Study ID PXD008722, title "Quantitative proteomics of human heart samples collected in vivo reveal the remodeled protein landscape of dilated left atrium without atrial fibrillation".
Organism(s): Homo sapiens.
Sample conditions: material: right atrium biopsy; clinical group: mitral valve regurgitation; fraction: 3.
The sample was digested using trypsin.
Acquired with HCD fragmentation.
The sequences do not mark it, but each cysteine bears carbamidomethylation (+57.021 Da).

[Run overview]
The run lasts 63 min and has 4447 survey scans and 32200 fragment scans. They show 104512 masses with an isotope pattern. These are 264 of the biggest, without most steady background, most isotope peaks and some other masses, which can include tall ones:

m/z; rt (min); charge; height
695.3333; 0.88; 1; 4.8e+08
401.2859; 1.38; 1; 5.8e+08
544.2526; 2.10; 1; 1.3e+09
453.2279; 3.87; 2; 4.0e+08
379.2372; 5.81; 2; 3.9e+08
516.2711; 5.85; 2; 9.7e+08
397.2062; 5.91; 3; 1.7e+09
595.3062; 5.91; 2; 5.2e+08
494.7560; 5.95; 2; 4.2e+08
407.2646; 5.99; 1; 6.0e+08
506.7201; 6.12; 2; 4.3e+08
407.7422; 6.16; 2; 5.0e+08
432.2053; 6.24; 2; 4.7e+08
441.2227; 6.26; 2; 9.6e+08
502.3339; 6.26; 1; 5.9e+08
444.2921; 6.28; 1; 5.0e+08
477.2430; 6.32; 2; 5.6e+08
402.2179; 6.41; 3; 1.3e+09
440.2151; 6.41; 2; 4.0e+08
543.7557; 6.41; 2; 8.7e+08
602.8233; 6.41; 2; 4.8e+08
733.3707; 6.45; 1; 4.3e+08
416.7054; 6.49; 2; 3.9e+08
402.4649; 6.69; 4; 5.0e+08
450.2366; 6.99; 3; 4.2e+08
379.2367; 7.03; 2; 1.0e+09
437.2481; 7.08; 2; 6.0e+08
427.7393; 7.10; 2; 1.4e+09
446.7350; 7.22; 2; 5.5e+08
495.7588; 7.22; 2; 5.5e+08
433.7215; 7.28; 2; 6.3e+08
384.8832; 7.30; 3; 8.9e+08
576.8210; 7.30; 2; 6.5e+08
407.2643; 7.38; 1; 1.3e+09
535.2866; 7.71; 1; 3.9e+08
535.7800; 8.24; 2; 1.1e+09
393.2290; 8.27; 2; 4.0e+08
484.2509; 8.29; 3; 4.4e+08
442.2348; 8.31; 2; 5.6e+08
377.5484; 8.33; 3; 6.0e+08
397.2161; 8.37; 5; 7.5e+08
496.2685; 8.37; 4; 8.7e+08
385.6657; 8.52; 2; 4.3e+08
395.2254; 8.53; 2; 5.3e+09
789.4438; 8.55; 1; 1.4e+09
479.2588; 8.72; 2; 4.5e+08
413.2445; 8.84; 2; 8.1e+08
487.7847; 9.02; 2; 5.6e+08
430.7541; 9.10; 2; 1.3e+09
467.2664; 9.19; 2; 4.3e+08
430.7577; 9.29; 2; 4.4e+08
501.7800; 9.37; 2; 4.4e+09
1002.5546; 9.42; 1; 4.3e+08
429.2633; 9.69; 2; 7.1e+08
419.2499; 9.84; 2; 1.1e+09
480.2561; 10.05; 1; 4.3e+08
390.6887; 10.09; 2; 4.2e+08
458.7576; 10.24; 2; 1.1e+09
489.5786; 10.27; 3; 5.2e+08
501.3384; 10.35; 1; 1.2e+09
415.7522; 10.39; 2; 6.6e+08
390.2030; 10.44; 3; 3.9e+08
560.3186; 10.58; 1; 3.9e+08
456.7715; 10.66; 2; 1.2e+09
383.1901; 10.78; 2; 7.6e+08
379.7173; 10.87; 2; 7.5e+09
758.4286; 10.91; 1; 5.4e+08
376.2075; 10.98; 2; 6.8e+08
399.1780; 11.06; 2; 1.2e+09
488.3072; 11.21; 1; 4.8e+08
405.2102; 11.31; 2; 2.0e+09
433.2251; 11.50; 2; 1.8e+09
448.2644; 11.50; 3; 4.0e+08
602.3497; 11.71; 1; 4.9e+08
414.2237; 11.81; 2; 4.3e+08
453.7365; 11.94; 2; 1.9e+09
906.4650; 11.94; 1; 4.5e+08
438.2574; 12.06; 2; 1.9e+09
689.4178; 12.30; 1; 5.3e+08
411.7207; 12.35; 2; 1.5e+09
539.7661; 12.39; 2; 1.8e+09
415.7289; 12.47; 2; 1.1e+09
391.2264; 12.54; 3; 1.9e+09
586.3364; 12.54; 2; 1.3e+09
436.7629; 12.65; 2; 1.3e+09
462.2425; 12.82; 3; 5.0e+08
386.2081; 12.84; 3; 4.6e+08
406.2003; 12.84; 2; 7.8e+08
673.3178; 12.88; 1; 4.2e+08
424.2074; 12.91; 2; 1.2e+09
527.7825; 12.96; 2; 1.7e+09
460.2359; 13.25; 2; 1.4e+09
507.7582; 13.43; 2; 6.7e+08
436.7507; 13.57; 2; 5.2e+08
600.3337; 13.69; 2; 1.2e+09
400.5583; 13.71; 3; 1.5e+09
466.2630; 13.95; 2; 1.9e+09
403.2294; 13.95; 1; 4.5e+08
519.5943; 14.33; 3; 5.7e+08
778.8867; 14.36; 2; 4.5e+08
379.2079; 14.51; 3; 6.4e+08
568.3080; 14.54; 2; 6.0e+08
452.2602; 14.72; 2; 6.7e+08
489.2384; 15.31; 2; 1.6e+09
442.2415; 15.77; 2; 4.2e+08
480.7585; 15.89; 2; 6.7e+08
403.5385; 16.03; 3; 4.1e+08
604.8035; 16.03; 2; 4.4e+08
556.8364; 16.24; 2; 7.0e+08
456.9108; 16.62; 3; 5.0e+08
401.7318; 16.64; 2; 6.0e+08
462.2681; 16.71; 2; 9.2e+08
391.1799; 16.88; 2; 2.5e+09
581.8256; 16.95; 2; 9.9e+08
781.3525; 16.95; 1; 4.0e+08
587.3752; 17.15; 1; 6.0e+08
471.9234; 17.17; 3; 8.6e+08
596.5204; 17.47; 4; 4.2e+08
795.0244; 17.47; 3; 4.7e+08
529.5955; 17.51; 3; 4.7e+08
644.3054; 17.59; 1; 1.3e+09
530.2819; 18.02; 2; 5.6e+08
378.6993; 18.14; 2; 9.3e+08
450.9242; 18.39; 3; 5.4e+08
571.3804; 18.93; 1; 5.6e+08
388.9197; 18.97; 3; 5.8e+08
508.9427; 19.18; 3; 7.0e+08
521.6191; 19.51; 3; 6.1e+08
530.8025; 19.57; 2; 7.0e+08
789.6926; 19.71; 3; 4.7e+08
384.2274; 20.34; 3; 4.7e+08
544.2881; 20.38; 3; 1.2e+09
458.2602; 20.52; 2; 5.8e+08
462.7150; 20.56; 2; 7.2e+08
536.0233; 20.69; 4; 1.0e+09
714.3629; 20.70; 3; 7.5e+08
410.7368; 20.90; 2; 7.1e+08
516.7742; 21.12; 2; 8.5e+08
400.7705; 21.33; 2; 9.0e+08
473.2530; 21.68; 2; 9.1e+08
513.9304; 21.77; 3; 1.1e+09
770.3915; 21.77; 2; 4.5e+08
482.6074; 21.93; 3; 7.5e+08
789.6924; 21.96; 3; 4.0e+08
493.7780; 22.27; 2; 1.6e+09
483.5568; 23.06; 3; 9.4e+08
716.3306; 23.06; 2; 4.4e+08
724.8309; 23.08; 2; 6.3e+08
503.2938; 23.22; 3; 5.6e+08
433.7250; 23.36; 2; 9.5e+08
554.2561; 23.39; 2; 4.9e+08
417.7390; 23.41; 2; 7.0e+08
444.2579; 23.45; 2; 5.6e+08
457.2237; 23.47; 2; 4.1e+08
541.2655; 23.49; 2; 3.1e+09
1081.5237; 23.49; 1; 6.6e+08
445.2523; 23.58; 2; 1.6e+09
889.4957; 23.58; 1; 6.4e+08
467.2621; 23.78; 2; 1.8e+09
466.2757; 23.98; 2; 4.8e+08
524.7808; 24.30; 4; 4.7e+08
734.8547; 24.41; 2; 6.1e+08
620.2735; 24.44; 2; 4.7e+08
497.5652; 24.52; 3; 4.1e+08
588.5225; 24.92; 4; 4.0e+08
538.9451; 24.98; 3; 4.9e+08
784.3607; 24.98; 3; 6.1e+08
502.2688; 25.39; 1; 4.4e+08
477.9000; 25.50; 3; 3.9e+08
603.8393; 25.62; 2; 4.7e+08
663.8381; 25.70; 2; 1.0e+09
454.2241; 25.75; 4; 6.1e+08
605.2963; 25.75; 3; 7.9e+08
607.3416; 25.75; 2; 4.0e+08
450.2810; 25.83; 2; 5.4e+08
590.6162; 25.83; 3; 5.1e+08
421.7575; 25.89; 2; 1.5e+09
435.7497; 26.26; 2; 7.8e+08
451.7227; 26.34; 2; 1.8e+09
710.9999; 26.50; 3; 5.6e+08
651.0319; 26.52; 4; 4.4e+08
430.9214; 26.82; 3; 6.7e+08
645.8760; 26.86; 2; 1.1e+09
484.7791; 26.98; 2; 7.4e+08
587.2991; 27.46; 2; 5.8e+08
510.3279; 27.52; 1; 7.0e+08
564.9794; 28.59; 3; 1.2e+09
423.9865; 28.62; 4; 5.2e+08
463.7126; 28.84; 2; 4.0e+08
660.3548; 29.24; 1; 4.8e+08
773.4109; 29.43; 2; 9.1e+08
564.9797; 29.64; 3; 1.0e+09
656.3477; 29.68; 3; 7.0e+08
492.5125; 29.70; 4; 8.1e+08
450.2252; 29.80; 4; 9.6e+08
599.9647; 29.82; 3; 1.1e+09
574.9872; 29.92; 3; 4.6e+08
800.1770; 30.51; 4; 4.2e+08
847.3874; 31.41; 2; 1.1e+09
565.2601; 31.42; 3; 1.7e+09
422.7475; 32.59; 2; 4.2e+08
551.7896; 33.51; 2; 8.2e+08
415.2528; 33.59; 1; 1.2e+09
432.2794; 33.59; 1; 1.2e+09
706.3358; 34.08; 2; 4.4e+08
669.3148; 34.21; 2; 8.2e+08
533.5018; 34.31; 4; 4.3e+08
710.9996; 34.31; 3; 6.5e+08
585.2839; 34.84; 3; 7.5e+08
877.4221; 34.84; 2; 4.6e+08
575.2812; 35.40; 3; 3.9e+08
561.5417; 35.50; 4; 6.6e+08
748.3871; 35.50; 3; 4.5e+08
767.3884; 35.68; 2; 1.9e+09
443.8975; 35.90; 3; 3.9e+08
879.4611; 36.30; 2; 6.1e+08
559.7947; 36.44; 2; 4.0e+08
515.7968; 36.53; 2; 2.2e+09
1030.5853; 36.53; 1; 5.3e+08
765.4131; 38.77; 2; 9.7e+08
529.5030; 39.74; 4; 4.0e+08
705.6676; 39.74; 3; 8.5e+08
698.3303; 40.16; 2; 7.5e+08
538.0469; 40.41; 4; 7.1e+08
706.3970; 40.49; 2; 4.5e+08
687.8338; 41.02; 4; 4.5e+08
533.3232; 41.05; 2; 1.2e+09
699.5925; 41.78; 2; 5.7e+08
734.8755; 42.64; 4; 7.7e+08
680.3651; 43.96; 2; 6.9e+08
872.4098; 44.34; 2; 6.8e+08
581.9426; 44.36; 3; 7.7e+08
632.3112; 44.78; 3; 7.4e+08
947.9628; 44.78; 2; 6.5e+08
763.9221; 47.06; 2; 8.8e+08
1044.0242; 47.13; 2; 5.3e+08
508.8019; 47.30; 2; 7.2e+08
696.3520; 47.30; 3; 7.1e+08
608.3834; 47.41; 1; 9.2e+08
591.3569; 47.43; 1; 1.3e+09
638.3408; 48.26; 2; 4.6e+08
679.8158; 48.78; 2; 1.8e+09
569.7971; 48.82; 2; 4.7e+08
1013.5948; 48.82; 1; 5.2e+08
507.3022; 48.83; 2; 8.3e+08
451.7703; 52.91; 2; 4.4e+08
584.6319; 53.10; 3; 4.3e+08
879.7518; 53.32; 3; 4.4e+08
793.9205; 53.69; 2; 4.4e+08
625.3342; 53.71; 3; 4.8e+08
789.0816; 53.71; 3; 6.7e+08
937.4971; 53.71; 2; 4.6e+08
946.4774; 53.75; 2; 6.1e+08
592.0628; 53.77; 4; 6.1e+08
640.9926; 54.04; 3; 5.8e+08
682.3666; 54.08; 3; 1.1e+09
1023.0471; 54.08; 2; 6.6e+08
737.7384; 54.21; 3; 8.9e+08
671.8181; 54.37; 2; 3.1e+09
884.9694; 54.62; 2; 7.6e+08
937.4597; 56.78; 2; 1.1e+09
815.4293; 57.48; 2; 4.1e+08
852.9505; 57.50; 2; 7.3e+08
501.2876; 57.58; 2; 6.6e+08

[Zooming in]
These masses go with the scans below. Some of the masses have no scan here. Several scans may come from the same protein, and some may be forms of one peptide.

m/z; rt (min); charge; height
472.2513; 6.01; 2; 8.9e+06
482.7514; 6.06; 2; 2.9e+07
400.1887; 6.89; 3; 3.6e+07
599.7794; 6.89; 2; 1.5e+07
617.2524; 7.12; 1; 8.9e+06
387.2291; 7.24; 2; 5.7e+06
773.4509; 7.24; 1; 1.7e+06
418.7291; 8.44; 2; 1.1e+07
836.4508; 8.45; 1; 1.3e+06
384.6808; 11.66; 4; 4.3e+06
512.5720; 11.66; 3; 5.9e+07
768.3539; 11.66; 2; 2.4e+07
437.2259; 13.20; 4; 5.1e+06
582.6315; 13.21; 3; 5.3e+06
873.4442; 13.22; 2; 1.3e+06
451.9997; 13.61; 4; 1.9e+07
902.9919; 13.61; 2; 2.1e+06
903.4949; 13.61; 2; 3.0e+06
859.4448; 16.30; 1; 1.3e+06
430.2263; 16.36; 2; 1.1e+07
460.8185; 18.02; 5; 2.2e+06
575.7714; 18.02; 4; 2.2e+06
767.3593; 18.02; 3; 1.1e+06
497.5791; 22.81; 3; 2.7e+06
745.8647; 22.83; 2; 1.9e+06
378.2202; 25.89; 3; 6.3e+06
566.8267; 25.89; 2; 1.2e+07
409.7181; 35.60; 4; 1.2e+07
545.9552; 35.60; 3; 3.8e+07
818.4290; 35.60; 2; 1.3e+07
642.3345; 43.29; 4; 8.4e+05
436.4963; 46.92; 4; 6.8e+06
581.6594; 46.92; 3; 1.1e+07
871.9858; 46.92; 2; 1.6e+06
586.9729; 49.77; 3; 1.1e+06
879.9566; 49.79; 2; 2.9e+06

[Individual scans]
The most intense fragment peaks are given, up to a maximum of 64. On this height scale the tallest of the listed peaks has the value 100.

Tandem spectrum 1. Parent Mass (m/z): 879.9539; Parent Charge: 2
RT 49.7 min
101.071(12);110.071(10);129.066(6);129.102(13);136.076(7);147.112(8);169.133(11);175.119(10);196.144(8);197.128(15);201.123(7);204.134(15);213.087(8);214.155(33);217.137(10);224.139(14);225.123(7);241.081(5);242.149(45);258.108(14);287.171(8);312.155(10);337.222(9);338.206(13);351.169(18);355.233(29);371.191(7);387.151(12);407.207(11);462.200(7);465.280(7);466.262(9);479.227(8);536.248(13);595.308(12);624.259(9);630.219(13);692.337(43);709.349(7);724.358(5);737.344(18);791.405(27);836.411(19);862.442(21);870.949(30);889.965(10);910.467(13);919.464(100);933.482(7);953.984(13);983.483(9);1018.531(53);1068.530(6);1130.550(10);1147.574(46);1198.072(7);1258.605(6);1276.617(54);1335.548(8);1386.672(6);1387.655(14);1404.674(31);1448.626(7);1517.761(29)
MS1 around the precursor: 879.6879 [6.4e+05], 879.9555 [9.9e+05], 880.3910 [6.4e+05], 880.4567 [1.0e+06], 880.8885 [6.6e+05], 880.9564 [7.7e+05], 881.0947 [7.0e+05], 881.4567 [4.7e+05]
Explained peaks: 175.119 = y1 +R | 407.207 = y3 +TM | 536.248 = y4 +E | 692.337 = y6 +GV | 791.405 = y7 +V | 862.442 = y8 +A | 919.464 = y9 +G | 1018.531 = y10 +V | 1147.574 = y11 +E | 1276.617 = y12 +E | 1404.674 = y13 +Q | 1517.761 = y14 +L | 242.149 = b2 +QL | 355.233 = b3 +L | 1130.550 = y11-NH3 | 1258.605 = y12-H2O | 1386.672 = y13-H2O | 1387.655 = y13-NH3 | 224.139 = b2-H2O | 225.123 = b2-NH3 | 337.222 = b3-H2O | 338.206 = b3-NH3 | 465.280 = b4-H2O | 466.262 = b4-NH3 | 595.308 = b5-NH3 | 101.071 = a1 | 214.155 = a2 | 870.949 = precursor-H2O++ | 129.066 = internal-GA | 258.108 = internal-QE | 371.191 = internal-LQE | 387.151 = internal-QEE
First choice: QLLQEEVGAVGVETMR
Probability: 99%

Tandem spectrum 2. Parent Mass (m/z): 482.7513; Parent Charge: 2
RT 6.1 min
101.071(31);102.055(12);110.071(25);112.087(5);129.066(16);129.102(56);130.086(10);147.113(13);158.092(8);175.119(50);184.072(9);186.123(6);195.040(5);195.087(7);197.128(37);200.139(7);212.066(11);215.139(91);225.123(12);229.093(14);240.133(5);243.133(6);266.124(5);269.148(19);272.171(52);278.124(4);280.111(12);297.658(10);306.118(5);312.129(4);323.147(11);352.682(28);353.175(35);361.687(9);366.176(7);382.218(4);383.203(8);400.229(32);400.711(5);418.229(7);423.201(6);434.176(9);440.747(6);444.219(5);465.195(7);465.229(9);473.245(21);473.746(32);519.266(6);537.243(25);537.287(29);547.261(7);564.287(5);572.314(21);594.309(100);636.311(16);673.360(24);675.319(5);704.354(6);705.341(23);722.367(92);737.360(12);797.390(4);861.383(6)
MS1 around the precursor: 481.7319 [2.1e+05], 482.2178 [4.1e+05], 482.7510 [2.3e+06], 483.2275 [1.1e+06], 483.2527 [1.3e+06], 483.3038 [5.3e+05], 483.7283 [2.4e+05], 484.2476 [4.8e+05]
Explained peaks: 175.119 = y1 +R | 272.171 = y2 +P | 400.229 = y3 +Q | 537.287 = y4 +H | 269.148 = y4++ | 594.309 = y5 +G | 297.658 = y5++ | 722.367 = y6 +Q | 361.687 = y6++ | 418.229 = y7++ +I | 243.133 = b2 +EI | 158.092 = y1-NH3 | 382.218 = y3-H2O | 383.203 = y3-NH3 | 705.341 = y6-NH3 | 353.175 = y6-NH3++ | 225.123 = b2-H2O | 547.261 = b5-H2O | 675.319 = b6-H2O | 102.055 = a1 | 215.139 = a2 | 473.746 = precursor-H2O++ | 195.087 = internal-GH | 266.124 = internal-HQ | 323.147 = internal-QGH | 101.071 = imm. Q | 110.071 = imm. H | 112.087 = imm. R-NH3
First choice: EIQGHQPR
Probability: 99%

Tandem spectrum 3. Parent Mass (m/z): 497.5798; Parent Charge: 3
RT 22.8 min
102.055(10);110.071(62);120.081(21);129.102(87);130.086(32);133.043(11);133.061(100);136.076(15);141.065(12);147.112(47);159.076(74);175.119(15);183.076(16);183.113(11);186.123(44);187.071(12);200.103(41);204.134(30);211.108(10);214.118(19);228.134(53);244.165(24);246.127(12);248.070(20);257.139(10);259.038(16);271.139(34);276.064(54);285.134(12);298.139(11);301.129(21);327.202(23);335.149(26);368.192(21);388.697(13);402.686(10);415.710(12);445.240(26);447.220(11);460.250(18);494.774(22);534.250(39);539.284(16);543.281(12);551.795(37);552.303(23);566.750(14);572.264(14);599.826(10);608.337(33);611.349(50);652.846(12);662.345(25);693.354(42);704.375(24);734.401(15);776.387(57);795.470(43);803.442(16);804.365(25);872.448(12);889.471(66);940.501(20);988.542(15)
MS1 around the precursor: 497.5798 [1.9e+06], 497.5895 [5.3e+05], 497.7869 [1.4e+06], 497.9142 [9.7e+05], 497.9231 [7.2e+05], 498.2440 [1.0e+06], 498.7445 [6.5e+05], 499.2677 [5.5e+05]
Explained peaks: 147.112 = y1 +K | 204.134 = y2 +G | 447.220 = y4 +NE | 534.250 = y5 +S | 662.345 = y6 +K | 776.387 = y7 +N | 388.697 = y7++ | 889.471 = y8 +L | 445.240 = y8++ | 988.542 = y9 +V | 494.774 = y9++ | 551.795 = y10++ +N | 608.337 = y11++ +L | 276.064 = b2 +DC | 129.102 = y1-H2O | 130.086 = y1-NH3 | 186.123 = y2-H2O | 872.448 = y8-NH3 | 543.281 = y10-NH3++ | 599.826 = y11-NH3++ | 248.070 = a2 | 327.202 = internal-LNV | 102.055 = imm. E | 133.043 = imm. C(cam)
First choice: DCLNVLNKSNEGK
Probability: 99%

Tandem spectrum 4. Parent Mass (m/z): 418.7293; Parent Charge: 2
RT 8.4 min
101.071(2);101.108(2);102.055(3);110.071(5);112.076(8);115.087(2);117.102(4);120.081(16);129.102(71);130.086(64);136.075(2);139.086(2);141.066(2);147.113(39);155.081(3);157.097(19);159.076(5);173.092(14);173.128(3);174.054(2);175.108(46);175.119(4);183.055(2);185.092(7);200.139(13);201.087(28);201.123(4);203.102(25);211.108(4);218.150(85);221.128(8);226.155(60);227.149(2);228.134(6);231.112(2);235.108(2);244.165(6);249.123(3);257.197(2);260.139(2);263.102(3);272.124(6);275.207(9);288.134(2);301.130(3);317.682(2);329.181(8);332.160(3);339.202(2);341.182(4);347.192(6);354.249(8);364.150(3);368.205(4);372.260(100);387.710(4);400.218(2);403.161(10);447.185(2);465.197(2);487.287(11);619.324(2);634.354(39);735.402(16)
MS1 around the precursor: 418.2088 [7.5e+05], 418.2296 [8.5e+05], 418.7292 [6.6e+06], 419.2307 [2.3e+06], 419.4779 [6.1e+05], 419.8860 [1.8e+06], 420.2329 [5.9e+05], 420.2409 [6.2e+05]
Explained peaks: 147.113 = y1 +K | 275.207 = y2 +K | 372.260 = y3 +P | 487.287 = y4 +D | 634.354 = y5 +F | 317.682 = y5++ | 735.402 = y6 +T | 368.205 = y6++ | 203.102 = b2 +TT | 465.197 = b4 +FD | 129.102 = y1-H2O | 130.086 = y1-NH3 | 257.197 = y2-H2O | 354.249 = y3-H2O | 185.092 = b2-H2O | 332.160 = b3-H2O | 447.185 = b4-H2O | 175.108 = a2 | 221.128 = internal-TF-CO | 226.155 = internal-PK | 231.112 = internal-TF-H2O | 235.108 = internal-FD-CO | 249.123 = internal-TF | 263.102 = internal-FD | 341.182 = internal-DPK | 364.150 = internal-TFD | 101.108 = imm. K | 120.081 = imm. F
First choice: TTFDPKK
Probability: 99%

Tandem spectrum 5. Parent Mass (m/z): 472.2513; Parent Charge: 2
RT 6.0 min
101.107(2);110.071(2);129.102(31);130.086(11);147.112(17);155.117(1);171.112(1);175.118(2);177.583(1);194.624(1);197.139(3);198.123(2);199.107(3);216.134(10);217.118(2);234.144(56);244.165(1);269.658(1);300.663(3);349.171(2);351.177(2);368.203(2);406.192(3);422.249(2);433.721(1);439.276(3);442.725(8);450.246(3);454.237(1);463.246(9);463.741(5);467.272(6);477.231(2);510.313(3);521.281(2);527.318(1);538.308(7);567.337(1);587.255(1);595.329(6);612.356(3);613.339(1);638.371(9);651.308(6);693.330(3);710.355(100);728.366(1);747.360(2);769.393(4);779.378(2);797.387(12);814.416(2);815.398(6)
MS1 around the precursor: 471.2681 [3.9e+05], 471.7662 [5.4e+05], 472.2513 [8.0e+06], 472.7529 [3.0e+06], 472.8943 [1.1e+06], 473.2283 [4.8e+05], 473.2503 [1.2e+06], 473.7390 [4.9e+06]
Explained peaks: 147.112 = y1 +K | 234.144 = y2 +S | 477.231 = y4 +NE | 467.272 = b4 | 710.355 = b6 +NE | 797.387 = b7 +S | 129.102 = y1-H2O | 130.086 = y1-NH3 | 216.134 = y2-H2O | 217.118 = y2-NH3 | 450.246 = b4-NH3 | 693.330 = b6-NH3 | 779.378 = b7-H2O | 439.276 = a4 | 769.393 = a7 | 463.246 = precursor-H2O++ | 463.741 = precursor-NH3++ | 101.107 = imm. K
First choice: (-17.03)-QRKANESK
Probability: 50%

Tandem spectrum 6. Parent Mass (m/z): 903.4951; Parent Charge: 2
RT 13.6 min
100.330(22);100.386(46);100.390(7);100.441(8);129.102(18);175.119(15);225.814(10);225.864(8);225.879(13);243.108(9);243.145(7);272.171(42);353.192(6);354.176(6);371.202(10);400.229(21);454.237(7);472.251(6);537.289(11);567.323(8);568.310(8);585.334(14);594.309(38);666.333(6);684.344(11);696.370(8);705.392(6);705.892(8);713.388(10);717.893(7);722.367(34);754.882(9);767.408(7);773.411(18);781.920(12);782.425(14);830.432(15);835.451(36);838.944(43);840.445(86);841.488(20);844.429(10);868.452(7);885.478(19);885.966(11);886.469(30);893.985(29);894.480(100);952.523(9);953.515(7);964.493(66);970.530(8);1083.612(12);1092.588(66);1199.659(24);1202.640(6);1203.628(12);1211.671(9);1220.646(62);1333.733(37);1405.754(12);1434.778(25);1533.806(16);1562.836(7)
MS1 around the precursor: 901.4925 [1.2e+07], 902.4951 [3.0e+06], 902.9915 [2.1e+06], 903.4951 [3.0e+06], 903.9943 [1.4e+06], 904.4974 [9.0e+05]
Explained peaks: 175.119 = y1 +R | 272.171 = y2 +P | 400.229 = y3 +Q | 537.289 = y4 +H | 594.309 = y5 +G | 722.367 = y6 +Q | 835.451 = y7 +I | 964.493 = y8 +E | 1092.588 = y9 +K | 1220.646 = y10 +Q | 1333.733 = y11 +L | 1434.778 = y12 +T | 717.893 = y12++ | 1562.836 = y13 +Q | 781.920 = y13++ | 838.944 = y14++ +N | 243.145 = b2 +KN | 371.202 = b3 +Q | 472.251 = b4 +T | 585.334 = b5 +L | 713.388 = b6 +Q | 841.488 = b7 +K | 970.530 = b8 +E | 1083.612 = b9 +I | 1211.671 = b10 +Q | 1405.754 = b12 +GH | 1533.806 = b13 +Q | 767.408 = b13++ | 1202.640 = y10-H2O | 1203.628 = y10-NH3 | 773.411 = y13-NH3++ | 830.432 = y14-NH3++ | 353.192 = b3-H2O | 354.176 = b3-NH3 | 454.237 = b4-H2O | 567.323 = b5-H2O | 568.310 = b5-NH3 | 696.370 = b6-NH3 | 952.523 = b8-H2O | 893.985 = precursor-H2O++ | 894.480 = precursor-NH3++ | 243.108 = internal-NQ | 782.425 = y13++ 13C
First choice: KNQTLQKEIQGHQPR at M+1
Probability: 99%

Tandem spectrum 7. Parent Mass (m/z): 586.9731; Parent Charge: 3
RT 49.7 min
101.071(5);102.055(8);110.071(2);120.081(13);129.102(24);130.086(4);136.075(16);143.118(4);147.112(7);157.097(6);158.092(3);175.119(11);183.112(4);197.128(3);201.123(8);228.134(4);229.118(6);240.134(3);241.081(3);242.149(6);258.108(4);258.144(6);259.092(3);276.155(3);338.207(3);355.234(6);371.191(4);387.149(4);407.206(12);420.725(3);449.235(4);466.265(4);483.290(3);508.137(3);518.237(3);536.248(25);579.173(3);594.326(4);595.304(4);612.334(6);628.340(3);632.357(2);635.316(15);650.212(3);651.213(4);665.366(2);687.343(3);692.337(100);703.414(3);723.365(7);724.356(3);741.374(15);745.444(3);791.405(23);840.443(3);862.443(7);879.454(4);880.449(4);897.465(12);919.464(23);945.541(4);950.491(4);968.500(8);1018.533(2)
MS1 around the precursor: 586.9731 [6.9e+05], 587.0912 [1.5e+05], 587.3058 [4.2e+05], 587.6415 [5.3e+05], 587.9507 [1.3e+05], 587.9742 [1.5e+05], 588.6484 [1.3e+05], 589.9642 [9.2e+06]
Same neutral mass as scan 1, in a different charge state and at about the same time. Recurring here: scan 1's y1, y3, y4, y6, y7, y8, y9 and y10.
Explained peaks: 175.119 = y1 +R | 407.206 = y3 +TM | 536.248 = y4 +E | 635.316 = y5 +V | 692.337 = y6 +G | 791.405 = y7 +V | 862.443 = y8 +A | 919.464 = y9 +G | 1018.533 = y10 +V | 242.149 = b2 +QL | 355.234 = b3 +L | 483.290 = b4 +Q | 612.334 = b5 +E | 741.374 = b6 +E | 840.443 = b7 +V | 897.465 = b8 +G | 968.500 = b9 +A | 158.092 = y1-NH3 | 518.237 = y4-H2O | 338.207 = b3-NH3 | 466.265 = b4-NH3 | 594.326 = b5-H2O | 595.304 = b5-NH3 | 723.365 = b6-H2O | 724.356 = b6-NH3 | 879.454 = b8-H2O | 950.491 = b9-H2O | 101.071 = a1 | 129.102 = internal-VG-CO | 157.097 = internal-VG | 201.123 = internal-EV-CO | 228.134 = internal-VGA | 229.118 = internal-EV | 241.081 = internal-EE-H2O | 258.108 = internal-QE | 259.092 = internal-EE | 371.191 = internal-LQE | 387.149 = internal-QEE | 102.055 = imm. E
First choice: QLLQEEVGAVGVETMR
Probability: 99%

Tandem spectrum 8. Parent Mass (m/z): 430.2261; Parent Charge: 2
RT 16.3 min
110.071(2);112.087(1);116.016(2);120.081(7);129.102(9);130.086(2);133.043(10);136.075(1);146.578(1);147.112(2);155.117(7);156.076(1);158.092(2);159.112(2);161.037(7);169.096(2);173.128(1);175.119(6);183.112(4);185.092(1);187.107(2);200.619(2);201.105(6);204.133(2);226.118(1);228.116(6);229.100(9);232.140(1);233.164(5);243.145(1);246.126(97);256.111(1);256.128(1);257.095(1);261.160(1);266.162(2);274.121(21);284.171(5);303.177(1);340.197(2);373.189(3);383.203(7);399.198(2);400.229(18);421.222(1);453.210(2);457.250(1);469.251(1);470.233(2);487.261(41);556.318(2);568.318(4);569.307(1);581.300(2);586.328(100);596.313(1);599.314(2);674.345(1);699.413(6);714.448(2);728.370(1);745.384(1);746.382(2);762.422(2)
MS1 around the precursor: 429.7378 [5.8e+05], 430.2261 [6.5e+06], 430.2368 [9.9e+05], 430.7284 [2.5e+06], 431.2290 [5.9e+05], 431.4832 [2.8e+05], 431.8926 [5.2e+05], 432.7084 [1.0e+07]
Explained peaks: 175.119 = y1 +R | 232.140 = y2 +G | 303.177 = y3 +A | 400.229 = y4 +P | 200.619 = y4++ | 487.261 = y5 +S | 586.328 = y6 +V | 699.413 = y7 +I | 274.121 = b2 +CI | 373.189 = b3 +V | 158.092 = y1-NH3 | 383.203 = y4-NH3 | 469.251 = y5-H2O | 470.233 = y5-NH3 | 568.318 = y6-H2O | 569.307 = y6-NH3 | 256.111 = b2-H2O | 133.043 = a1 | 246.126 = a2 | 421.222 = precursor-H2O++ | 159.112 = internal-VS-CO | 169.096 = internal-PA | 185.092 = internal-SP | 187.107 = internal-VS | 226.118 = internal-PAG | 256.128 = internal-SPA | 112.087 = imm. R-NH3
First choice: CIVSPAGR
Probability: 99%

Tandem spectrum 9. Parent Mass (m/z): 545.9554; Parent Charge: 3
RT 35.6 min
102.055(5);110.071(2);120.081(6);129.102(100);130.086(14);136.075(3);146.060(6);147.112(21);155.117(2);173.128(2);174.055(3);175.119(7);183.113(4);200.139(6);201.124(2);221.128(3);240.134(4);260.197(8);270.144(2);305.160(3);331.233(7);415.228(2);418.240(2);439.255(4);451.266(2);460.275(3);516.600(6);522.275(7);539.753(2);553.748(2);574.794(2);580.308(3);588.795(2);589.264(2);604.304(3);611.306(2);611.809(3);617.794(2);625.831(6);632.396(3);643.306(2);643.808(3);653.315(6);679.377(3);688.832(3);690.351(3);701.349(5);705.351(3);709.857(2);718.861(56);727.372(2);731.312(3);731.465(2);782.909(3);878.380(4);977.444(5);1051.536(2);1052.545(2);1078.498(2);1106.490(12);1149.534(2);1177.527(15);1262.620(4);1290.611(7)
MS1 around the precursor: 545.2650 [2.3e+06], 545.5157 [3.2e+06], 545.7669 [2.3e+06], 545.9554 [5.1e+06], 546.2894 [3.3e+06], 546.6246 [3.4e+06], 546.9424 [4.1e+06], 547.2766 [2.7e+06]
Explained peaks: 147.112 = y1 +K | 260.197 = y2 +L | 331.233 = y3 +A | 460.275 = y4 +E | 625.831 = y10++ | 690.351 = y11++ +E | 718.861 = y12++ +G | 782.909 = y13++ +K | 522.275 = y13+++ | 200.139 = b2 +AK | 588.795 = b10++ | 653.315 = b11++ +E | 688.832 = b12++ +A | 129.102 = y1-H2O | 130.086 = y1-NH3 | 709.857 = y12-H2O++ | 183.113 = b2-NH3 | 240.134 = b3-NH3 | 120.081 = b3-H2O++ | 102.055 = imm. E
First choice: AKGELCRDFVEALK
Probability: 99%

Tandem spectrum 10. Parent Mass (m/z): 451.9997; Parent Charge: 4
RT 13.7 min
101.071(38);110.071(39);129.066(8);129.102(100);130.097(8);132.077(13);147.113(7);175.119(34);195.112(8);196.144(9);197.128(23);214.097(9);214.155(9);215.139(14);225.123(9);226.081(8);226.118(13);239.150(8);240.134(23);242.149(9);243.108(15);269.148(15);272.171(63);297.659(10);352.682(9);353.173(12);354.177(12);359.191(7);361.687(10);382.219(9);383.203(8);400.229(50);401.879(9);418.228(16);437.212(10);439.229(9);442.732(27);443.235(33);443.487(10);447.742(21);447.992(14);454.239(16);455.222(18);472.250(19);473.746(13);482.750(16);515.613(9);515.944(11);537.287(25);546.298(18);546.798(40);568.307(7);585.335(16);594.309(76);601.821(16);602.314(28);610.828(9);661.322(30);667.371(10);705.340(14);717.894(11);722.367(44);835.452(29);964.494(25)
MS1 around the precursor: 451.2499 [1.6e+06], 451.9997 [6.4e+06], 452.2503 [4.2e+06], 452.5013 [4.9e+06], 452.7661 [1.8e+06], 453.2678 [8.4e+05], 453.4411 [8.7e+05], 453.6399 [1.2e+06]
Compared with scan 2, this peptide measures about 840.48 Da heavier. The peaks in common include that scan's y3, y4, y4++, y5, y5++, y6, y6++ and y7++.
Explained peaks: 175.119 = y1 +R | 272.171 = y2 +P | 400.229 = y3 +Q | 537.287 = y4 +H | 269.148 = y4++ | 594.309 = y5 +G | 297.659 = y5++ | 722.367 = y6 +Q | 361.687 = y6++ | 835.452 = y7 +I | 418.228 = y7++ | 964.494 = y8 +E | 482.750 = y8++ | 546.798 = y9++ +K | 610.828 = y10++ +Q | 667.371 = y11++ +L | 717.894 = y12++ +T | 472.250 = b4 | 585.335 = b5 +L | 382.219 = y3-H2O | 383.203 = y3-NH3 | 705.340 = y6-NH3 | 353.173 = y6-NH3++ | 473.746 = y8-H2O++ | 601.821 = y10-H2O++ | 602.314 = y10-NH3++ | 226.118 = b2-NH3 | 354.177 = b3-NH3 | 454.239 = b4-H2O | 455.222 = b4-NH3 | 568.307 = b5-NH3 | 447.742 = precursor-NH3++++ | 197.128 = internal-TL-H2O | 214.155 = internal-LQ-CO | 215.139 = internal-TL | 242.149 = internal-LQ | 243.108 = internal-NQ | 101.071 = imm. Q | 110.071 = imm. H | 447.992 = precursor-NH3++++ 13C
First choice: KNQTLQKEIQGHQPR
Probability: 99%

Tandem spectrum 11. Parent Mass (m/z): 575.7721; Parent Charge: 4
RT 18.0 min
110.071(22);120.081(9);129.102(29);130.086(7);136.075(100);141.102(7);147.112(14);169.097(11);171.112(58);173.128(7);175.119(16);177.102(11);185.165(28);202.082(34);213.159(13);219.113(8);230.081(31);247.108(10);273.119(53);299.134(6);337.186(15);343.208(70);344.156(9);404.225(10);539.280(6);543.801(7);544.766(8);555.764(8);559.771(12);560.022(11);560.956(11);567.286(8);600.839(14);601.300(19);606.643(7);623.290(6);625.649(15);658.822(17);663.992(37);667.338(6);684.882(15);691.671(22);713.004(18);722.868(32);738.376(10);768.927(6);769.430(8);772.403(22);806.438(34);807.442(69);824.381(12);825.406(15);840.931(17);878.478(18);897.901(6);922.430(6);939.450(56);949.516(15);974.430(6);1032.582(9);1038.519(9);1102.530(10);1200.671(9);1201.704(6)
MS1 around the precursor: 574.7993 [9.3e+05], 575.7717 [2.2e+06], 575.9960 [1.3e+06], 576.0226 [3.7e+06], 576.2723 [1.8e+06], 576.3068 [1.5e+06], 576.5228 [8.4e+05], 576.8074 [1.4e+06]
Explained peaks: 175.119 = y1 +R | 343.208 = y3 +PA | 544.766 = y9++ | 658.822 = y11++ +DI | 722.868 = y12++ +K | 772.403 = y13++ +V | 840.931 = y14++ +H | 560.956 = y14+++ | 606.643 = y15+++ +H | 625.649 = y16+++ +G | 663.992 = y17+++ +D | 713.004 = y18+++ +M(+15.99) | 247.108 = b2-CH4SO | 559.771 = precursor-CH4SO++++ | 110.071 = imm. H | 136.075 = imm. Y | 560.022 = precursor-CH4SO++++ 13C
First choice: YM(+15.99)DGHHVKDISCLNRDPAR
Probability: 99%
Probable second peptide in the scan: IVNSAQTGSFK (2+), giving 147.112 = y1 | 213.159 = b2 | 539.280 = y5 | 667.338 = y6 | 738.376 = y7 | 825.406 = y8 | 939.450 = y9 | 1038.519 = y10

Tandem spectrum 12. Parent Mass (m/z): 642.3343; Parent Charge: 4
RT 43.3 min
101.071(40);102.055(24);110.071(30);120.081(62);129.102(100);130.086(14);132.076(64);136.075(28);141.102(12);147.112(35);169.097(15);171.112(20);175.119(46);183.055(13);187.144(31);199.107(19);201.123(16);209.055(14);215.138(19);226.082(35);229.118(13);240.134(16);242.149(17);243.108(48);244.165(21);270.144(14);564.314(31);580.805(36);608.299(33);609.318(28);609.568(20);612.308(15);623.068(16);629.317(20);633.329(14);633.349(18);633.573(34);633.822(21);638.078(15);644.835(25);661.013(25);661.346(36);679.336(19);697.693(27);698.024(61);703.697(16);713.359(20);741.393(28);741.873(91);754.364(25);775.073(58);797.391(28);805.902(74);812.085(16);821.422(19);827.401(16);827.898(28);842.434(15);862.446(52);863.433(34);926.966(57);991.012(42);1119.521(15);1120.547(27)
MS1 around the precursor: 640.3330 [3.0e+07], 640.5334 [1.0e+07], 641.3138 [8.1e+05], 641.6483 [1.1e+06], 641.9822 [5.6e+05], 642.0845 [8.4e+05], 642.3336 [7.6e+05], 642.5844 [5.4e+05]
Explained peaks: 175.119 = y1 +R | 564.314 = y4 +IFE | 679.336 = y5 +D | 580.805 = y9++ | 644.835 = y10++ +Q | 713.359 = y11++ +H | 741.873 = y12++ +G | 805.902 = y13++ +Q | 862.446 = y14++ +I | 926.966 = y15++ +E | 991.012 = y16++ +K | 661.013 = y16+++ | 703.697 = y17+++ +Q | 741.393 = y18+++ +L | 775.073 = y19+++ +T | 243.108 = b2 +NQ | 842.434 = b7 | 797.391 = y13-NH3++ | 226.082 = b2-NH3 | 821.422 = b14-NH3++ | 187.144 = internal-TL-CO | 201.123 = internal-ID-CO | 215.138 = internal-TL | 229.118 = internal-ID | 242.149 = internal-LQ | 101.071 = imm. Q | 102.055 = imm. E | 110.071 = imm. H | 120.081 = imm. F | 661.346 = y16+++ 13C
First choice: NQTLQKEIQGHQPRIDDIFER at M+1
Probability: 99%

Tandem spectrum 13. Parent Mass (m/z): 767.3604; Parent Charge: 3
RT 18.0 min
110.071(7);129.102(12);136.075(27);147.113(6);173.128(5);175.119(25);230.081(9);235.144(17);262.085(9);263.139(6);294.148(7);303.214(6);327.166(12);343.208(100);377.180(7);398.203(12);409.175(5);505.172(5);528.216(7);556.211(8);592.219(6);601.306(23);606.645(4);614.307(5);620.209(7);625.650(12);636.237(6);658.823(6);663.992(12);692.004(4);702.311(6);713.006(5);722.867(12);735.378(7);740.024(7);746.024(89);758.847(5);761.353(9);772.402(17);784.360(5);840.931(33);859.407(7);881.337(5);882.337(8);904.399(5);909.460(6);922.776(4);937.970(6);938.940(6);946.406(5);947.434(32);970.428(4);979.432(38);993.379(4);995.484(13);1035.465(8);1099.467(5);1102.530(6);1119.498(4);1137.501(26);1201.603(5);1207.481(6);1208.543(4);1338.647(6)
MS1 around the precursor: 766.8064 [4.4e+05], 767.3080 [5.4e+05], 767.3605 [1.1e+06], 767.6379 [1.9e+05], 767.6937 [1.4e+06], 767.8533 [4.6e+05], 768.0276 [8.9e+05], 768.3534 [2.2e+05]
The same neutral mass as scan 11, at another charge and at about the same time. Recurring here: that scan's y3, y11++, y12++, y13++, y14++, y16+++, y17+++ and y18+++.
Explained peaks: 175.119 = y1 +R | 343.208 = y3 +PA | 1201.603 = y10 | 601.306 = y10++ | 658.823 = y11++ +D | 722.867 = y12++ +K | 772.402 = y13++ +V | 840.931 = y14++ +H | 909.460 = y15++ +H | 937.970 = y16++ +G | 625.650 = y16+++ | 995.484 = y17++ +D | 663.992 = y17+++ | 713.006 = y18+++ +M(+15.99) | 620.209 = b5 | 1099.467 = b9 | 979.432 = b16++ | 556.211 = b5-CH4SO | 1035.465 = b9-CH4SO | 970.428 = b16-H2O++ | 592.219 = a5 | 746.024 = precursor-CH4SO+++ | 761.353 = precursor-H2O+++ | 110.071 = imm. H | 136.075 = imm. Y
First choice: YM(+15.99)DGHHVKDISCLNRDPAR
Probability: 99%

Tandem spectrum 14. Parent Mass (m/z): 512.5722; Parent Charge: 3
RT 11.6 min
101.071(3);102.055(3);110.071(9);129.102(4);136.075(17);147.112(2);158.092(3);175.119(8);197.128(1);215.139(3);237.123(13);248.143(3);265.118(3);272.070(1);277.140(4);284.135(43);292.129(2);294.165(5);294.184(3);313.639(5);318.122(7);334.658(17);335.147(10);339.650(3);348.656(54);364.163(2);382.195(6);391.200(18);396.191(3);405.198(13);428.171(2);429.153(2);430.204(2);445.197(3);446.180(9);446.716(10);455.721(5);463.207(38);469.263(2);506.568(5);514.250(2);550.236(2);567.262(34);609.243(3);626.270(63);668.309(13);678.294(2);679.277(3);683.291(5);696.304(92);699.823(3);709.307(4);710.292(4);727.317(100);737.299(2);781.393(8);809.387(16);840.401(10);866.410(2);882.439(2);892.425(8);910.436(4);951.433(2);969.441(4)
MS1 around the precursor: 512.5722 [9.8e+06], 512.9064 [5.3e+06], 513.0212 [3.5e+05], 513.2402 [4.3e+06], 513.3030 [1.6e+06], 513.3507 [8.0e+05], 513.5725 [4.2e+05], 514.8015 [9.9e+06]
Explained peaks: 175.119 = y1 +R | 335.147 = y2 +C | 463.207 = y3 +Q | 626.270 = y4 +Y | 313.639 = y4++ | 727.317 = y5 +T | 364.163 = y5++ | 840.401 = y6 +I | 969.441 = y7 +E | 699.823 = y11++ | 294.165 = b2 +HR | 567.262 = b5 +TGD | 284.135 = b5++ | 696.304 = b6 +E | 348.656 = b6++ | 809.387 = b7 +I | 405.198 = b7++ | 910.436 = b8 +T | 455.721 = b8++ | 158.092 = y1-NH3 | 318.122 = y2-NH3 | 445.197 = y3-H2O | 446.180 = y3-NH3 | 609.243 = y4-NH3 | 709.307 = y5-H2O | 710.292 = y5-NH3 | 951.433 = y7-H2O | 277.140 = b2-NH3 | 550.236 = b5-NH3 | 678.294 = b6-H2O | 679.277 = b6-NH3 | 339.650 = b6-H2O++ | 396.191 = b7-H2O++ | 892.425 = b8-H2O | 446.716 = b8-H2O++ | 668.309 = a6 | 781.393 = a7 | 882.439 = a8 | 506.568 = precursor-H2O+++ | 197.128 = internal-IT-H2O | 215.139 = internal-IT | 237.123 = internal-TY-CO | 265.118 = internal-TY | 292.129 = internal-YQ | 430.204 = internal-RTGD | 101.071 = imm. Q | 102.055 = imm. E | 110.071 = imm. H | 136.075 = imm. Y
First choice: HRTGDEITYQCR
Probability: 99%

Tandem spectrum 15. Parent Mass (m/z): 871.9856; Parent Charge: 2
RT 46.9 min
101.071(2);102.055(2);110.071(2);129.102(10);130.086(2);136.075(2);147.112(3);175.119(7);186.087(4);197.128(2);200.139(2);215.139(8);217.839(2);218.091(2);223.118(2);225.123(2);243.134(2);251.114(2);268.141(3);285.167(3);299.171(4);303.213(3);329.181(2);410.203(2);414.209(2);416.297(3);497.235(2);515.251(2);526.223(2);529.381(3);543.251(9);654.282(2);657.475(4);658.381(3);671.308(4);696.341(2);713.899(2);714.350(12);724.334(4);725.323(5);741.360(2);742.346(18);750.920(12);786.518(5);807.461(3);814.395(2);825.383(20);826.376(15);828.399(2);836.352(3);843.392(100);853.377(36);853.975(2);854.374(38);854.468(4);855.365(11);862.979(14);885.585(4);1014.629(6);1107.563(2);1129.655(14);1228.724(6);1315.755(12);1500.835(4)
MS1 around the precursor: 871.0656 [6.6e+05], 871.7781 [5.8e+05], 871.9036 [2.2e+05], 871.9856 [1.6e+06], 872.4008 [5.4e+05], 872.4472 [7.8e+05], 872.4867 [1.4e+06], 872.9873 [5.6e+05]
Explained peaks: 175.119 = y1 +R | 303.213 = y2 +K | 416.297 = y3 +I | 529.381 = y4 +L | 657.475 = y5 +K | 786.518 = y6 +E | 885.585 = y7 +V | 1014.629 = y8 +E | 1129.655 = y9 +D | 1228.724 = y10 +V | 1315.755 = y11 +S | 658.381 = y11++ | 1500.835 = y13 +GQ | 750.920 = y13++ | 807.461 = y14++ +I | 243.134 = b2 +EI | 713.899 = y12-NH3++ | 225.123 = b2-H2O | 410.203 = b4-H2O | 497.235 = b5-H2O | 102.055 = a1 | 215.139 = a2 | 862.979 = precursor-H2O++ | 299.171 = internal-IGQ | 101.071 = imm. Q
First choice: EIGQSVDEVEKLIKR
Probability: 99%

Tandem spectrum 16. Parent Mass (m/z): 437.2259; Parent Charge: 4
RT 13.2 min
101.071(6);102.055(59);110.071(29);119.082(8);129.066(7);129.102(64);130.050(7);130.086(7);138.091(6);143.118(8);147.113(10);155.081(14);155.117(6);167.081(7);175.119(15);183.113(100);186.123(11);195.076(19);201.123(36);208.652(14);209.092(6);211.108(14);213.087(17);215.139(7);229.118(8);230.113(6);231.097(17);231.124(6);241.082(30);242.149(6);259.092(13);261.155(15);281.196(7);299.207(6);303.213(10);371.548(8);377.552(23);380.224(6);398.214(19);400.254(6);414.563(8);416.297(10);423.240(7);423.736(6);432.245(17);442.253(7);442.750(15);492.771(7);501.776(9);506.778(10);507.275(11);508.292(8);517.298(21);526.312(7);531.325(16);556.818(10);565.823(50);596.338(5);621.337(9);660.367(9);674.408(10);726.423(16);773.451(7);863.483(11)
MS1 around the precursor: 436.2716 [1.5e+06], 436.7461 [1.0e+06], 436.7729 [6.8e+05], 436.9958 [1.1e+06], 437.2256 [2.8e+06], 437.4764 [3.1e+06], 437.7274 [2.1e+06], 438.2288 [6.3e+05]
Explained peaks: 147.113 = y1 +K | 261.155 = y2 +N | 398.214 = y3 +H | 526.312 = y4 +K | 726.423 = y6 +SL | 863.483 = y7 +H | 432.245 = y7++ | 517.298 = y9++ +GI | 565.823 = y10++ +P | 377.552 = y10+++ | 229.118 = b2 +EV | 129.102 = y1-H2O | 130.086 = y1-NH3 | 423.240 = y7-H2O++ | 423.736 = y7-NH3++ | 508.292 = y9-H2O++ | 556.818 = y10-H2O++ | 621.337 = y11-H2O++ | 211.108 = b2-H2O | 102.055 = a1 | 201.123 = a2 | 155.081 = internal-PG | 231.097 = internal-EE-CO | 241.082 = internal-EE-H2O | 259.092 = internal-EE | 110.071 = imm. H
First choice: EVEEEPGIHSLKHNK
Probability: 99%

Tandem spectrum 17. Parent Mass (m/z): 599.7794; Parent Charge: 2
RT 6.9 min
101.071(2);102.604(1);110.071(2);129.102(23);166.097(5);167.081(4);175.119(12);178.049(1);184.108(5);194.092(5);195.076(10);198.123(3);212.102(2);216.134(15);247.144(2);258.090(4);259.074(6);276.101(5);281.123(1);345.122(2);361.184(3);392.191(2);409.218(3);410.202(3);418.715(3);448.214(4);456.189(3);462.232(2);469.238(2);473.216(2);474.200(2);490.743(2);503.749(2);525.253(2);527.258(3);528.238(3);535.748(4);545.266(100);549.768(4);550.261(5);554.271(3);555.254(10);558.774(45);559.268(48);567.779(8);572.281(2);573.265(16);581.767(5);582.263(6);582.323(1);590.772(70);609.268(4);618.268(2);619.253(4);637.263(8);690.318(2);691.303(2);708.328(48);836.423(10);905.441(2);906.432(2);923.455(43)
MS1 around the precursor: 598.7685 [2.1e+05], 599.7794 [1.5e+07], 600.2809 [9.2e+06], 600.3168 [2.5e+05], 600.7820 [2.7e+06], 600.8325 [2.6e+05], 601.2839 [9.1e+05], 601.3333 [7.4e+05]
Explained peaks: 175.119 = y1 +R | 361.184 = y3 +GE | 448.214 = y4 +S | 545.266 = y5 +P | 708.328 = y6 +Y | 836.423 = y7 +K | 418.715 = y7++ | 923.455 = y8 +S | 462.232 = y8++ | 535.748 = y9++ +M(+15.99) | 276.101 = b2 +QM(+15.99) | 527.258 = y5-H2O | 528.238 = y5-NH3 | 690.318 = y6-H2O | 691.303 = y6-NH3 | 410.202 = y7-NH3++ | 905.441 = y8-H2O | 906.432 = y8-NH3 | 503.749 = y9-CH4SO++ | 212.102 = b2-CH4SO | 258.090 = b2-H2O | 259.074 = b2-NH3 | 345.122 = b3-H2O | 473.216 = b4-H2O | 474.200 = b4-NH3 | 637.263 = b5-NH3 | 101.071 = a1 | 567.779 = precursor-CH4SO++ | 590.772 = precursor-H2O++ | 198.123 = internal-SK-H2O | 216.134 = internal-SK
First choice: QM(+15.99)SKYPSGER
Probability: 99%

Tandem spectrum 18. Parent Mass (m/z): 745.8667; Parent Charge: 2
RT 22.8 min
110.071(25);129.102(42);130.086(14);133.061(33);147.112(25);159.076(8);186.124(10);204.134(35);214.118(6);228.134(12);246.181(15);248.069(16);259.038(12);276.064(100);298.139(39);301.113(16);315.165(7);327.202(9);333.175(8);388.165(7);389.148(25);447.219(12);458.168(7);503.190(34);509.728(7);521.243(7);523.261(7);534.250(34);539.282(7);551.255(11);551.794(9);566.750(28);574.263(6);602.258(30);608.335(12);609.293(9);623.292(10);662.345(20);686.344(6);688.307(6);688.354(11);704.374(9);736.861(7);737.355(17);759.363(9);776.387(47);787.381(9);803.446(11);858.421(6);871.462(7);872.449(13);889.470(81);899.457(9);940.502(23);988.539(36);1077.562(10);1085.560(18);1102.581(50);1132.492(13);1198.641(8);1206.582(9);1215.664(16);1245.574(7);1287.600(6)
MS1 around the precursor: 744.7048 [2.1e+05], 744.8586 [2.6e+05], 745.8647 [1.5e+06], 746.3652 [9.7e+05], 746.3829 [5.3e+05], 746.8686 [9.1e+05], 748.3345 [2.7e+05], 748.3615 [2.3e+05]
Same neutral mass as scan 3, at another charge and at about the same time. Recurring here: that scan's y4, y5, y6, y7, y8, y9, y10++ and y11++.
Explained peaks: 147.112 = y1 +K | 204.134 = y2 +G | 333.175 = y3 +E | 447.219 = y4 +N | 534.250 = y5 +S | 662.345 = y6 +K | 776.387 = y7 +N | 889.470 = y8 +L | 988.539 = y9 +V | 1102.581 = y10 +N | 551.794 = y10++ | 1215.664 = y11 +L | 608.335 = y11++ | 688.354 = y12++ +C | 276.064 = b2 +DC | 389.148 = b3 +L | 503.190 = b4 +N | 602.258 = b5 +V | 1287.600 = b11 | 129.102 = y1-H2O | 130.086 = y1-NH3 | 186.124 = y2-H2O | 315.165 = y3-H2O | 759.363 = y7-NH3 | 871.462 = y8-H2O | 872.449 = y8-NH3 | 1085.560 = y10-NH3 | 1198.641 = y11-NH3 | 248.069 = a2 | 574.263 = a5 | 736.861 = precursor-H2O++ | 737.355 = precursor-NH3++ | 214.118 = internal-NV | 228.134 = internal-LN | 301.113 = internal-NEG | 327.202 = internal-LNV | 388.165 = internal-CLN
First choice: DCLNVLNKSNEGK
Probability: 99%

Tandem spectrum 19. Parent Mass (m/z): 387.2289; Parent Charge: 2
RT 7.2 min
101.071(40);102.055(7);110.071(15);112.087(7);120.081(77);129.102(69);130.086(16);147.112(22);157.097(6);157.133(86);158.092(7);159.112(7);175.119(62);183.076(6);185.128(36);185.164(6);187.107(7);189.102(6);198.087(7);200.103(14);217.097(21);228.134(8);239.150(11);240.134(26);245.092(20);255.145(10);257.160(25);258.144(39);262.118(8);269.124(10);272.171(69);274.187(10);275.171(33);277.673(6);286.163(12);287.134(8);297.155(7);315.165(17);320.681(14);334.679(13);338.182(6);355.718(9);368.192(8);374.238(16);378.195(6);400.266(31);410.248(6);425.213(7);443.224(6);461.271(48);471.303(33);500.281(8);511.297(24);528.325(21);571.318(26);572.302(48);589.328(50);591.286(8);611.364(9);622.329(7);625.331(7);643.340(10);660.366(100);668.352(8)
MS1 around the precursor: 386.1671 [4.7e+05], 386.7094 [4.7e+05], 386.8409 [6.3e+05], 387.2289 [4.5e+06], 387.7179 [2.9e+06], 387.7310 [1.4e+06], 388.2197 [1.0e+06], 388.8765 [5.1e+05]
Explained peaks: 147.112 = y1 +K | 275.171 = y2 +Q | 374.238 = y3 +V | 461.271 = y4 +S | 589.328 = y5 +Q | 660.366 = y6 +A | 185.128 = b2 +LA | 129.102 = y1-H2O | 130.086 = y1-NH3 | 257.160 = y2-H2O | 258.144 = y2-NH3 | 571.318 = y5-H2O | 572.302 = y5-NH3 | 286.163 = y5-H2O++ | 643.340 = y6-NH3 | 157.133 = a2 | 269.124 = internal-AQS-H2O | 287.134 = internal-AQS | 297.155 = internal-QSV-H2O | 315.165 = internal-QSV | 443.224 = internal-QSVQ | 101.071 = imm. Q
First choice: LAQSVQK
Probability: 99%

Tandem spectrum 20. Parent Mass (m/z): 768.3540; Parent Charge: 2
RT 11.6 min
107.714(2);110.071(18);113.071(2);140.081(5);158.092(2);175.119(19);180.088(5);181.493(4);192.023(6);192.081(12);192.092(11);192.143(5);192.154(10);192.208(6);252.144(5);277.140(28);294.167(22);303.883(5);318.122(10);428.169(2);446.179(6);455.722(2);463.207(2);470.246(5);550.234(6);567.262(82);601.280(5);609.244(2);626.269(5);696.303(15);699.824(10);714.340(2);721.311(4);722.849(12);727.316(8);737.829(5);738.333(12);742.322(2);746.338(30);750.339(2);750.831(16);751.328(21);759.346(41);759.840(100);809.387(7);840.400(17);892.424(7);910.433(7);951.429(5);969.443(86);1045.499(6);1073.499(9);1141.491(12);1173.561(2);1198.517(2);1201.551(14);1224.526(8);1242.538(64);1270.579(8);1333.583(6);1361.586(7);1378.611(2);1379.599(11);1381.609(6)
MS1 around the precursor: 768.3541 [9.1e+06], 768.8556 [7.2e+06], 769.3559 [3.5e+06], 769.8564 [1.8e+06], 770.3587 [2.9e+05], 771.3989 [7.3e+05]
Same neutral mass as scan 14, at another charge and at about the same time. Shared peaks include scan 14's b8++, y1, y3, y4, y5, y6, y7 and y11++.
Explained peaks: 175.119 = y1 +R | 463.207 = y3 +QC | 626.269 = y4 +Y | 727.316 = y5 +T | 840.400 = y6 +I | 969.443 = y7 +E | 1141.491 = y9 +GD | 1242.538 = y10 +T | 699.824 = y11++ +R | 294.167 = b2 +HR | 567.262 = b5 +TGD | 696.303 = b6 +E | 809.387 = b7 +I | 910.433 = b8 +T | 455.722 = b8++ | 1073.499 = b9 +Y | 1201.551 = b10 +Q | 601.280 = b10++ | 1361.586 = b11 +C | 158.092 = y1-NH3 | 318.122 = y2-NH3 | 446.179 = y3-NH3 | 609.244 = y4-NH3 | 951.429 = y7-H2O | 1224.526 = y10-H2O | 1381.609 = y11-NH3 | 277.140 = b2-NH3 | 550.234 = b5-NH3 | 892.424 = b8-H2O | 1045.499 = a9 | 1173.561 = a10 | 1333.583 = a11 | 759.346 = precursor-H2O++ | 759.840 = precursor-NH3++ | 110.071 = imm. H
First choice: HRTGDEITYQCR
Probability: 99%

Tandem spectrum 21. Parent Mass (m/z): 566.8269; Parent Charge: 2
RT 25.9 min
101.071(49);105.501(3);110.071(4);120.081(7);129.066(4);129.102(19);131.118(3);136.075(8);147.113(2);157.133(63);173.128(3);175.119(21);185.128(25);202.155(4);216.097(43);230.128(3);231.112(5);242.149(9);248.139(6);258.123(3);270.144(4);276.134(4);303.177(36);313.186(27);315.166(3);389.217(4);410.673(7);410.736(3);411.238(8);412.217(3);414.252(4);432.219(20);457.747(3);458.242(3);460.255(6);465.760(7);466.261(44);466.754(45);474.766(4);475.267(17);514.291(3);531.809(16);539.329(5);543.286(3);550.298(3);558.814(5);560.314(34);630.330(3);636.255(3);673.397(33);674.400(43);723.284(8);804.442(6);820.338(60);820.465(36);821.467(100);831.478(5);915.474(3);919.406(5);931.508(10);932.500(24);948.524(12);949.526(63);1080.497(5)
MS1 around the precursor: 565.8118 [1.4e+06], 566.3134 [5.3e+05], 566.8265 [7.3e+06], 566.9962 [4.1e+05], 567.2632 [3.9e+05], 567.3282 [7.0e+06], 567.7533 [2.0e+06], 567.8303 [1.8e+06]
Explained peaks: 175.119 = y1 +R | 303.177 = y2 +Q | 432.219 = y3 +E | 560.314 = y4 +K | 673.397 = y5 +L | 820.465 = y6 +F | 410.736 = y6++ | 948.524 = y7 +Q | 474.766 = y7++ | 185.128 = b2 +AL | 313.186 = b3 +Q | 460.255 = b4 +F | 543.286 = y4-NH3 | 465.760 = y7-H2O++ | 157.133 = a2 | 389.217 = internal-LQF | 101.071 = imm. Q | 120.081 = imm. F
First choice: ALQFLKEQR
Probability: 99%

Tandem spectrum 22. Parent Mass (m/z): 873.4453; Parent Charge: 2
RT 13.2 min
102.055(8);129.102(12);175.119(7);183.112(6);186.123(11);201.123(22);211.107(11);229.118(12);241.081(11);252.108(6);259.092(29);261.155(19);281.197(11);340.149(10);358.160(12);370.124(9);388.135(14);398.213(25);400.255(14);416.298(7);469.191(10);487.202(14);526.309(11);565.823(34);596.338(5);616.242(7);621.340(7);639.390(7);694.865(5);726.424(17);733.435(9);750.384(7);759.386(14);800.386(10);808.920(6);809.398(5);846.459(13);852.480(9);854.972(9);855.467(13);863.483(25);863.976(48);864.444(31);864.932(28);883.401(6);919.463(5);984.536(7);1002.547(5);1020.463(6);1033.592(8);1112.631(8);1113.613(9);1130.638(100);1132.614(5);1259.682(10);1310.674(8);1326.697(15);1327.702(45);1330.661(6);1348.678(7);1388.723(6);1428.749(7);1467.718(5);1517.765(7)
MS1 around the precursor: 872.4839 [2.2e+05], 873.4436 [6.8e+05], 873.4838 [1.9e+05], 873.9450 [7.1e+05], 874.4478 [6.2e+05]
The same neutral mass as scan 16, at another charge and at about the same time. Shared peaks include that scan's b2, y2, y3, y4, y6, y7 and y10++.
Explained peaks: 261.155 = y2 +NK | 398.213 = y3 +H | 526.309 = y4 +K | 639.390 = y5 +L | 726.424 = y6 +S | 863.483 = y7 +H | 1033.592 = y9 +GI | 1130.638 = y10 +P | 565.823 = y10++ | 1259.682 = y11 +E | 1388.723 = y12 +E | 694.865 = y12++ | 1517.765 = y13 +E | 759.386 = y13++ | 808.920 = y14++ +V | 229.118 = b2 +EV | 358.160 = b3 +E | 487.202 = b4 +E | 616.242 = b5 +E | 883.401 = b8 +PGI | 1020.463 = b9 +H | 1348.678 = b12 +SLK | 800.386 = b14++ +HN | 129.102 = y1-H2O | 846.459 = y7-NH3 | 1112.631 = y10-H2O | 1113.613 = y10-NH3 | 621.340 = y11-H2O++ | 750.384 = y13-H2O++ | 211.107 = b2-H2O | 340.149 = b3-H2O | 469.191 = b4-H2O | 1330.661 = b12-H2O | 1467.718 = b13-H2O | 102.055 = a1 | 201.123 = a2 | 864.444 = precursor-H2O++ | 864.932 = precursor-NH3++ | 241.081 = internal-EE-H2O | 252.108 = internal-HN | 259.092 = internal-EE | 370.124 = internal-EEE-H2O | 388.135 = internal-EEE
First choice: EVEEEPGIHSLKHNK
Probability: 99%

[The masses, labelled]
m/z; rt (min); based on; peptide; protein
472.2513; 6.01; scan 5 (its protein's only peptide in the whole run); (-17.03)-QRKANESK (uncertain); ELOA2, if the peptide is right (rests on one peptide)
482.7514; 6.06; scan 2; EIQGHQPR; SPTBN1
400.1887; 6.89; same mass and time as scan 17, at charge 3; QM(+15.99)SKYPSGER; CFH (or a close relative)
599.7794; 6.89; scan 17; QM(+15.99)SKYPSGER; CFH (or a close relative)
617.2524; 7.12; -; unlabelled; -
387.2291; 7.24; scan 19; LAQSVQK; HYOU1
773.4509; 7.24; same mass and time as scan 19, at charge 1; LAQSVQK; HYOU1
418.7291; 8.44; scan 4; TTFDPKK; SERPING1
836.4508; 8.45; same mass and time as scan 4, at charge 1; TTFDPKK; SERPING1
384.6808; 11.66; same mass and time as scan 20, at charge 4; HRTGDEITYQCR; CFH
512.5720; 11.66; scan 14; HRTGDEITYQCR; CFH
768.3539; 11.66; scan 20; HRTGDEITYQCR; CFH
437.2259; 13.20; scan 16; EVEEEPGIHSLKHNK; HYOU1
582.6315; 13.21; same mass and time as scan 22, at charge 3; EVEEEPGIHSLKHNK; HYOU1
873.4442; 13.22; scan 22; EVEEEPGIHSLKHNK; HYOU1
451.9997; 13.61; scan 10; KNQTLQKEIQGHQPR; SPTBN1
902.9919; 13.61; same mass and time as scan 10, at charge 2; KNQTLQKEIQGHQPR; SPTBN1
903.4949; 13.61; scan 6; KNQTLQKEIQGHQPR at M+1; SPTBN1
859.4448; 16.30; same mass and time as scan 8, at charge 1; CIVSPAGR; LYPLAL1
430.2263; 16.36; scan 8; CIVSPAGR; LYPLAL1
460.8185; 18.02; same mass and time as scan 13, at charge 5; YM(+15.99)DGHHVKDISCLNRDPAR; TIMM50
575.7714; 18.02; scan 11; YM(+15.99)DGHHVKDISCLNRDPAR; TIMM50
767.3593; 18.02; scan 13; YM(+15.99)DGHHVKDISCLNRDPAR; TIMM50
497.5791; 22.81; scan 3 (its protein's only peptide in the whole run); DCLNVLNKSNEGK; PFDN5 (rests on one peptide)
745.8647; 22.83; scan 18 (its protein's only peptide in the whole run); DCLNVLNKSNEGK; PFDN5 (rests on one peptide)
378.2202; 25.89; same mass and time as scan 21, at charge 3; ALQFLKEQR; SPTBN1 (or a close relative)
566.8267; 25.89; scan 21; ALQFLKEQR; SPTBN1 (or a close relative)
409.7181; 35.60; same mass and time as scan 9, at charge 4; AKGELCRDFVEALK; LDHD
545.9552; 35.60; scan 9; AKGELCRDFVEALK; LDHD
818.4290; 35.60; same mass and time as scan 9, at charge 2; AKGELCRDFVEALK; LDHD
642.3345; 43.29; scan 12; NQTLQKEIQGHQPRIDDIFER at M+1; SPTBN1
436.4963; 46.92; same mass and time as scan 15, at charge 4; EIGQSVDEVEKLIKR; SPTBN1
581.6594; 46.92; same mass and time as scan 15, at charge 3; EIGQSVDEVEKLIKR; SPTBN1
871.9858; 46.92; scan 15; EIGQSVDEVEKLIKR; SPTBN1
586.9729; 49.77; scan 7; QLLQEEVGAVGVETMR; LDHD
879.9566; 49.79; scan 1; QLLQEEVGAVGVETMR; LDHD

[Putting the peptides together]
- Scans 1, 7 and 9: 2 peptides of Probable D-lactate dehydrogenase, mitochondrial (LDHD, Q86WU2). These scans cover residues 23-36 and 474-489 of its 507 residues.
- Scans 2, 6, 10, 12, 15 and 21: 5 peptides of Spectrin beta chain, non-erythrocytic 1 (SPTBN1, Q01082). These scans cover residues 119-127, 1526-1547 and 2044-2058 of its 2364 residues. 1 of the peptides could also come from a close relative.
- Scans 14, 17 and 20: 2 peptides of Complement factor H (CFH, P08603). These scans cover residues 284-295 and 1063-1072 of its 1231 residues. 1 of the peptides could also come from a close relative.
- Scans 16, 19 and 22: 2 peptides of Hypoxia up-regulated protein 1 (HYOU1, Q9Y4L1). These scans cover residues 452-466 and 716-722 of its 999 residues.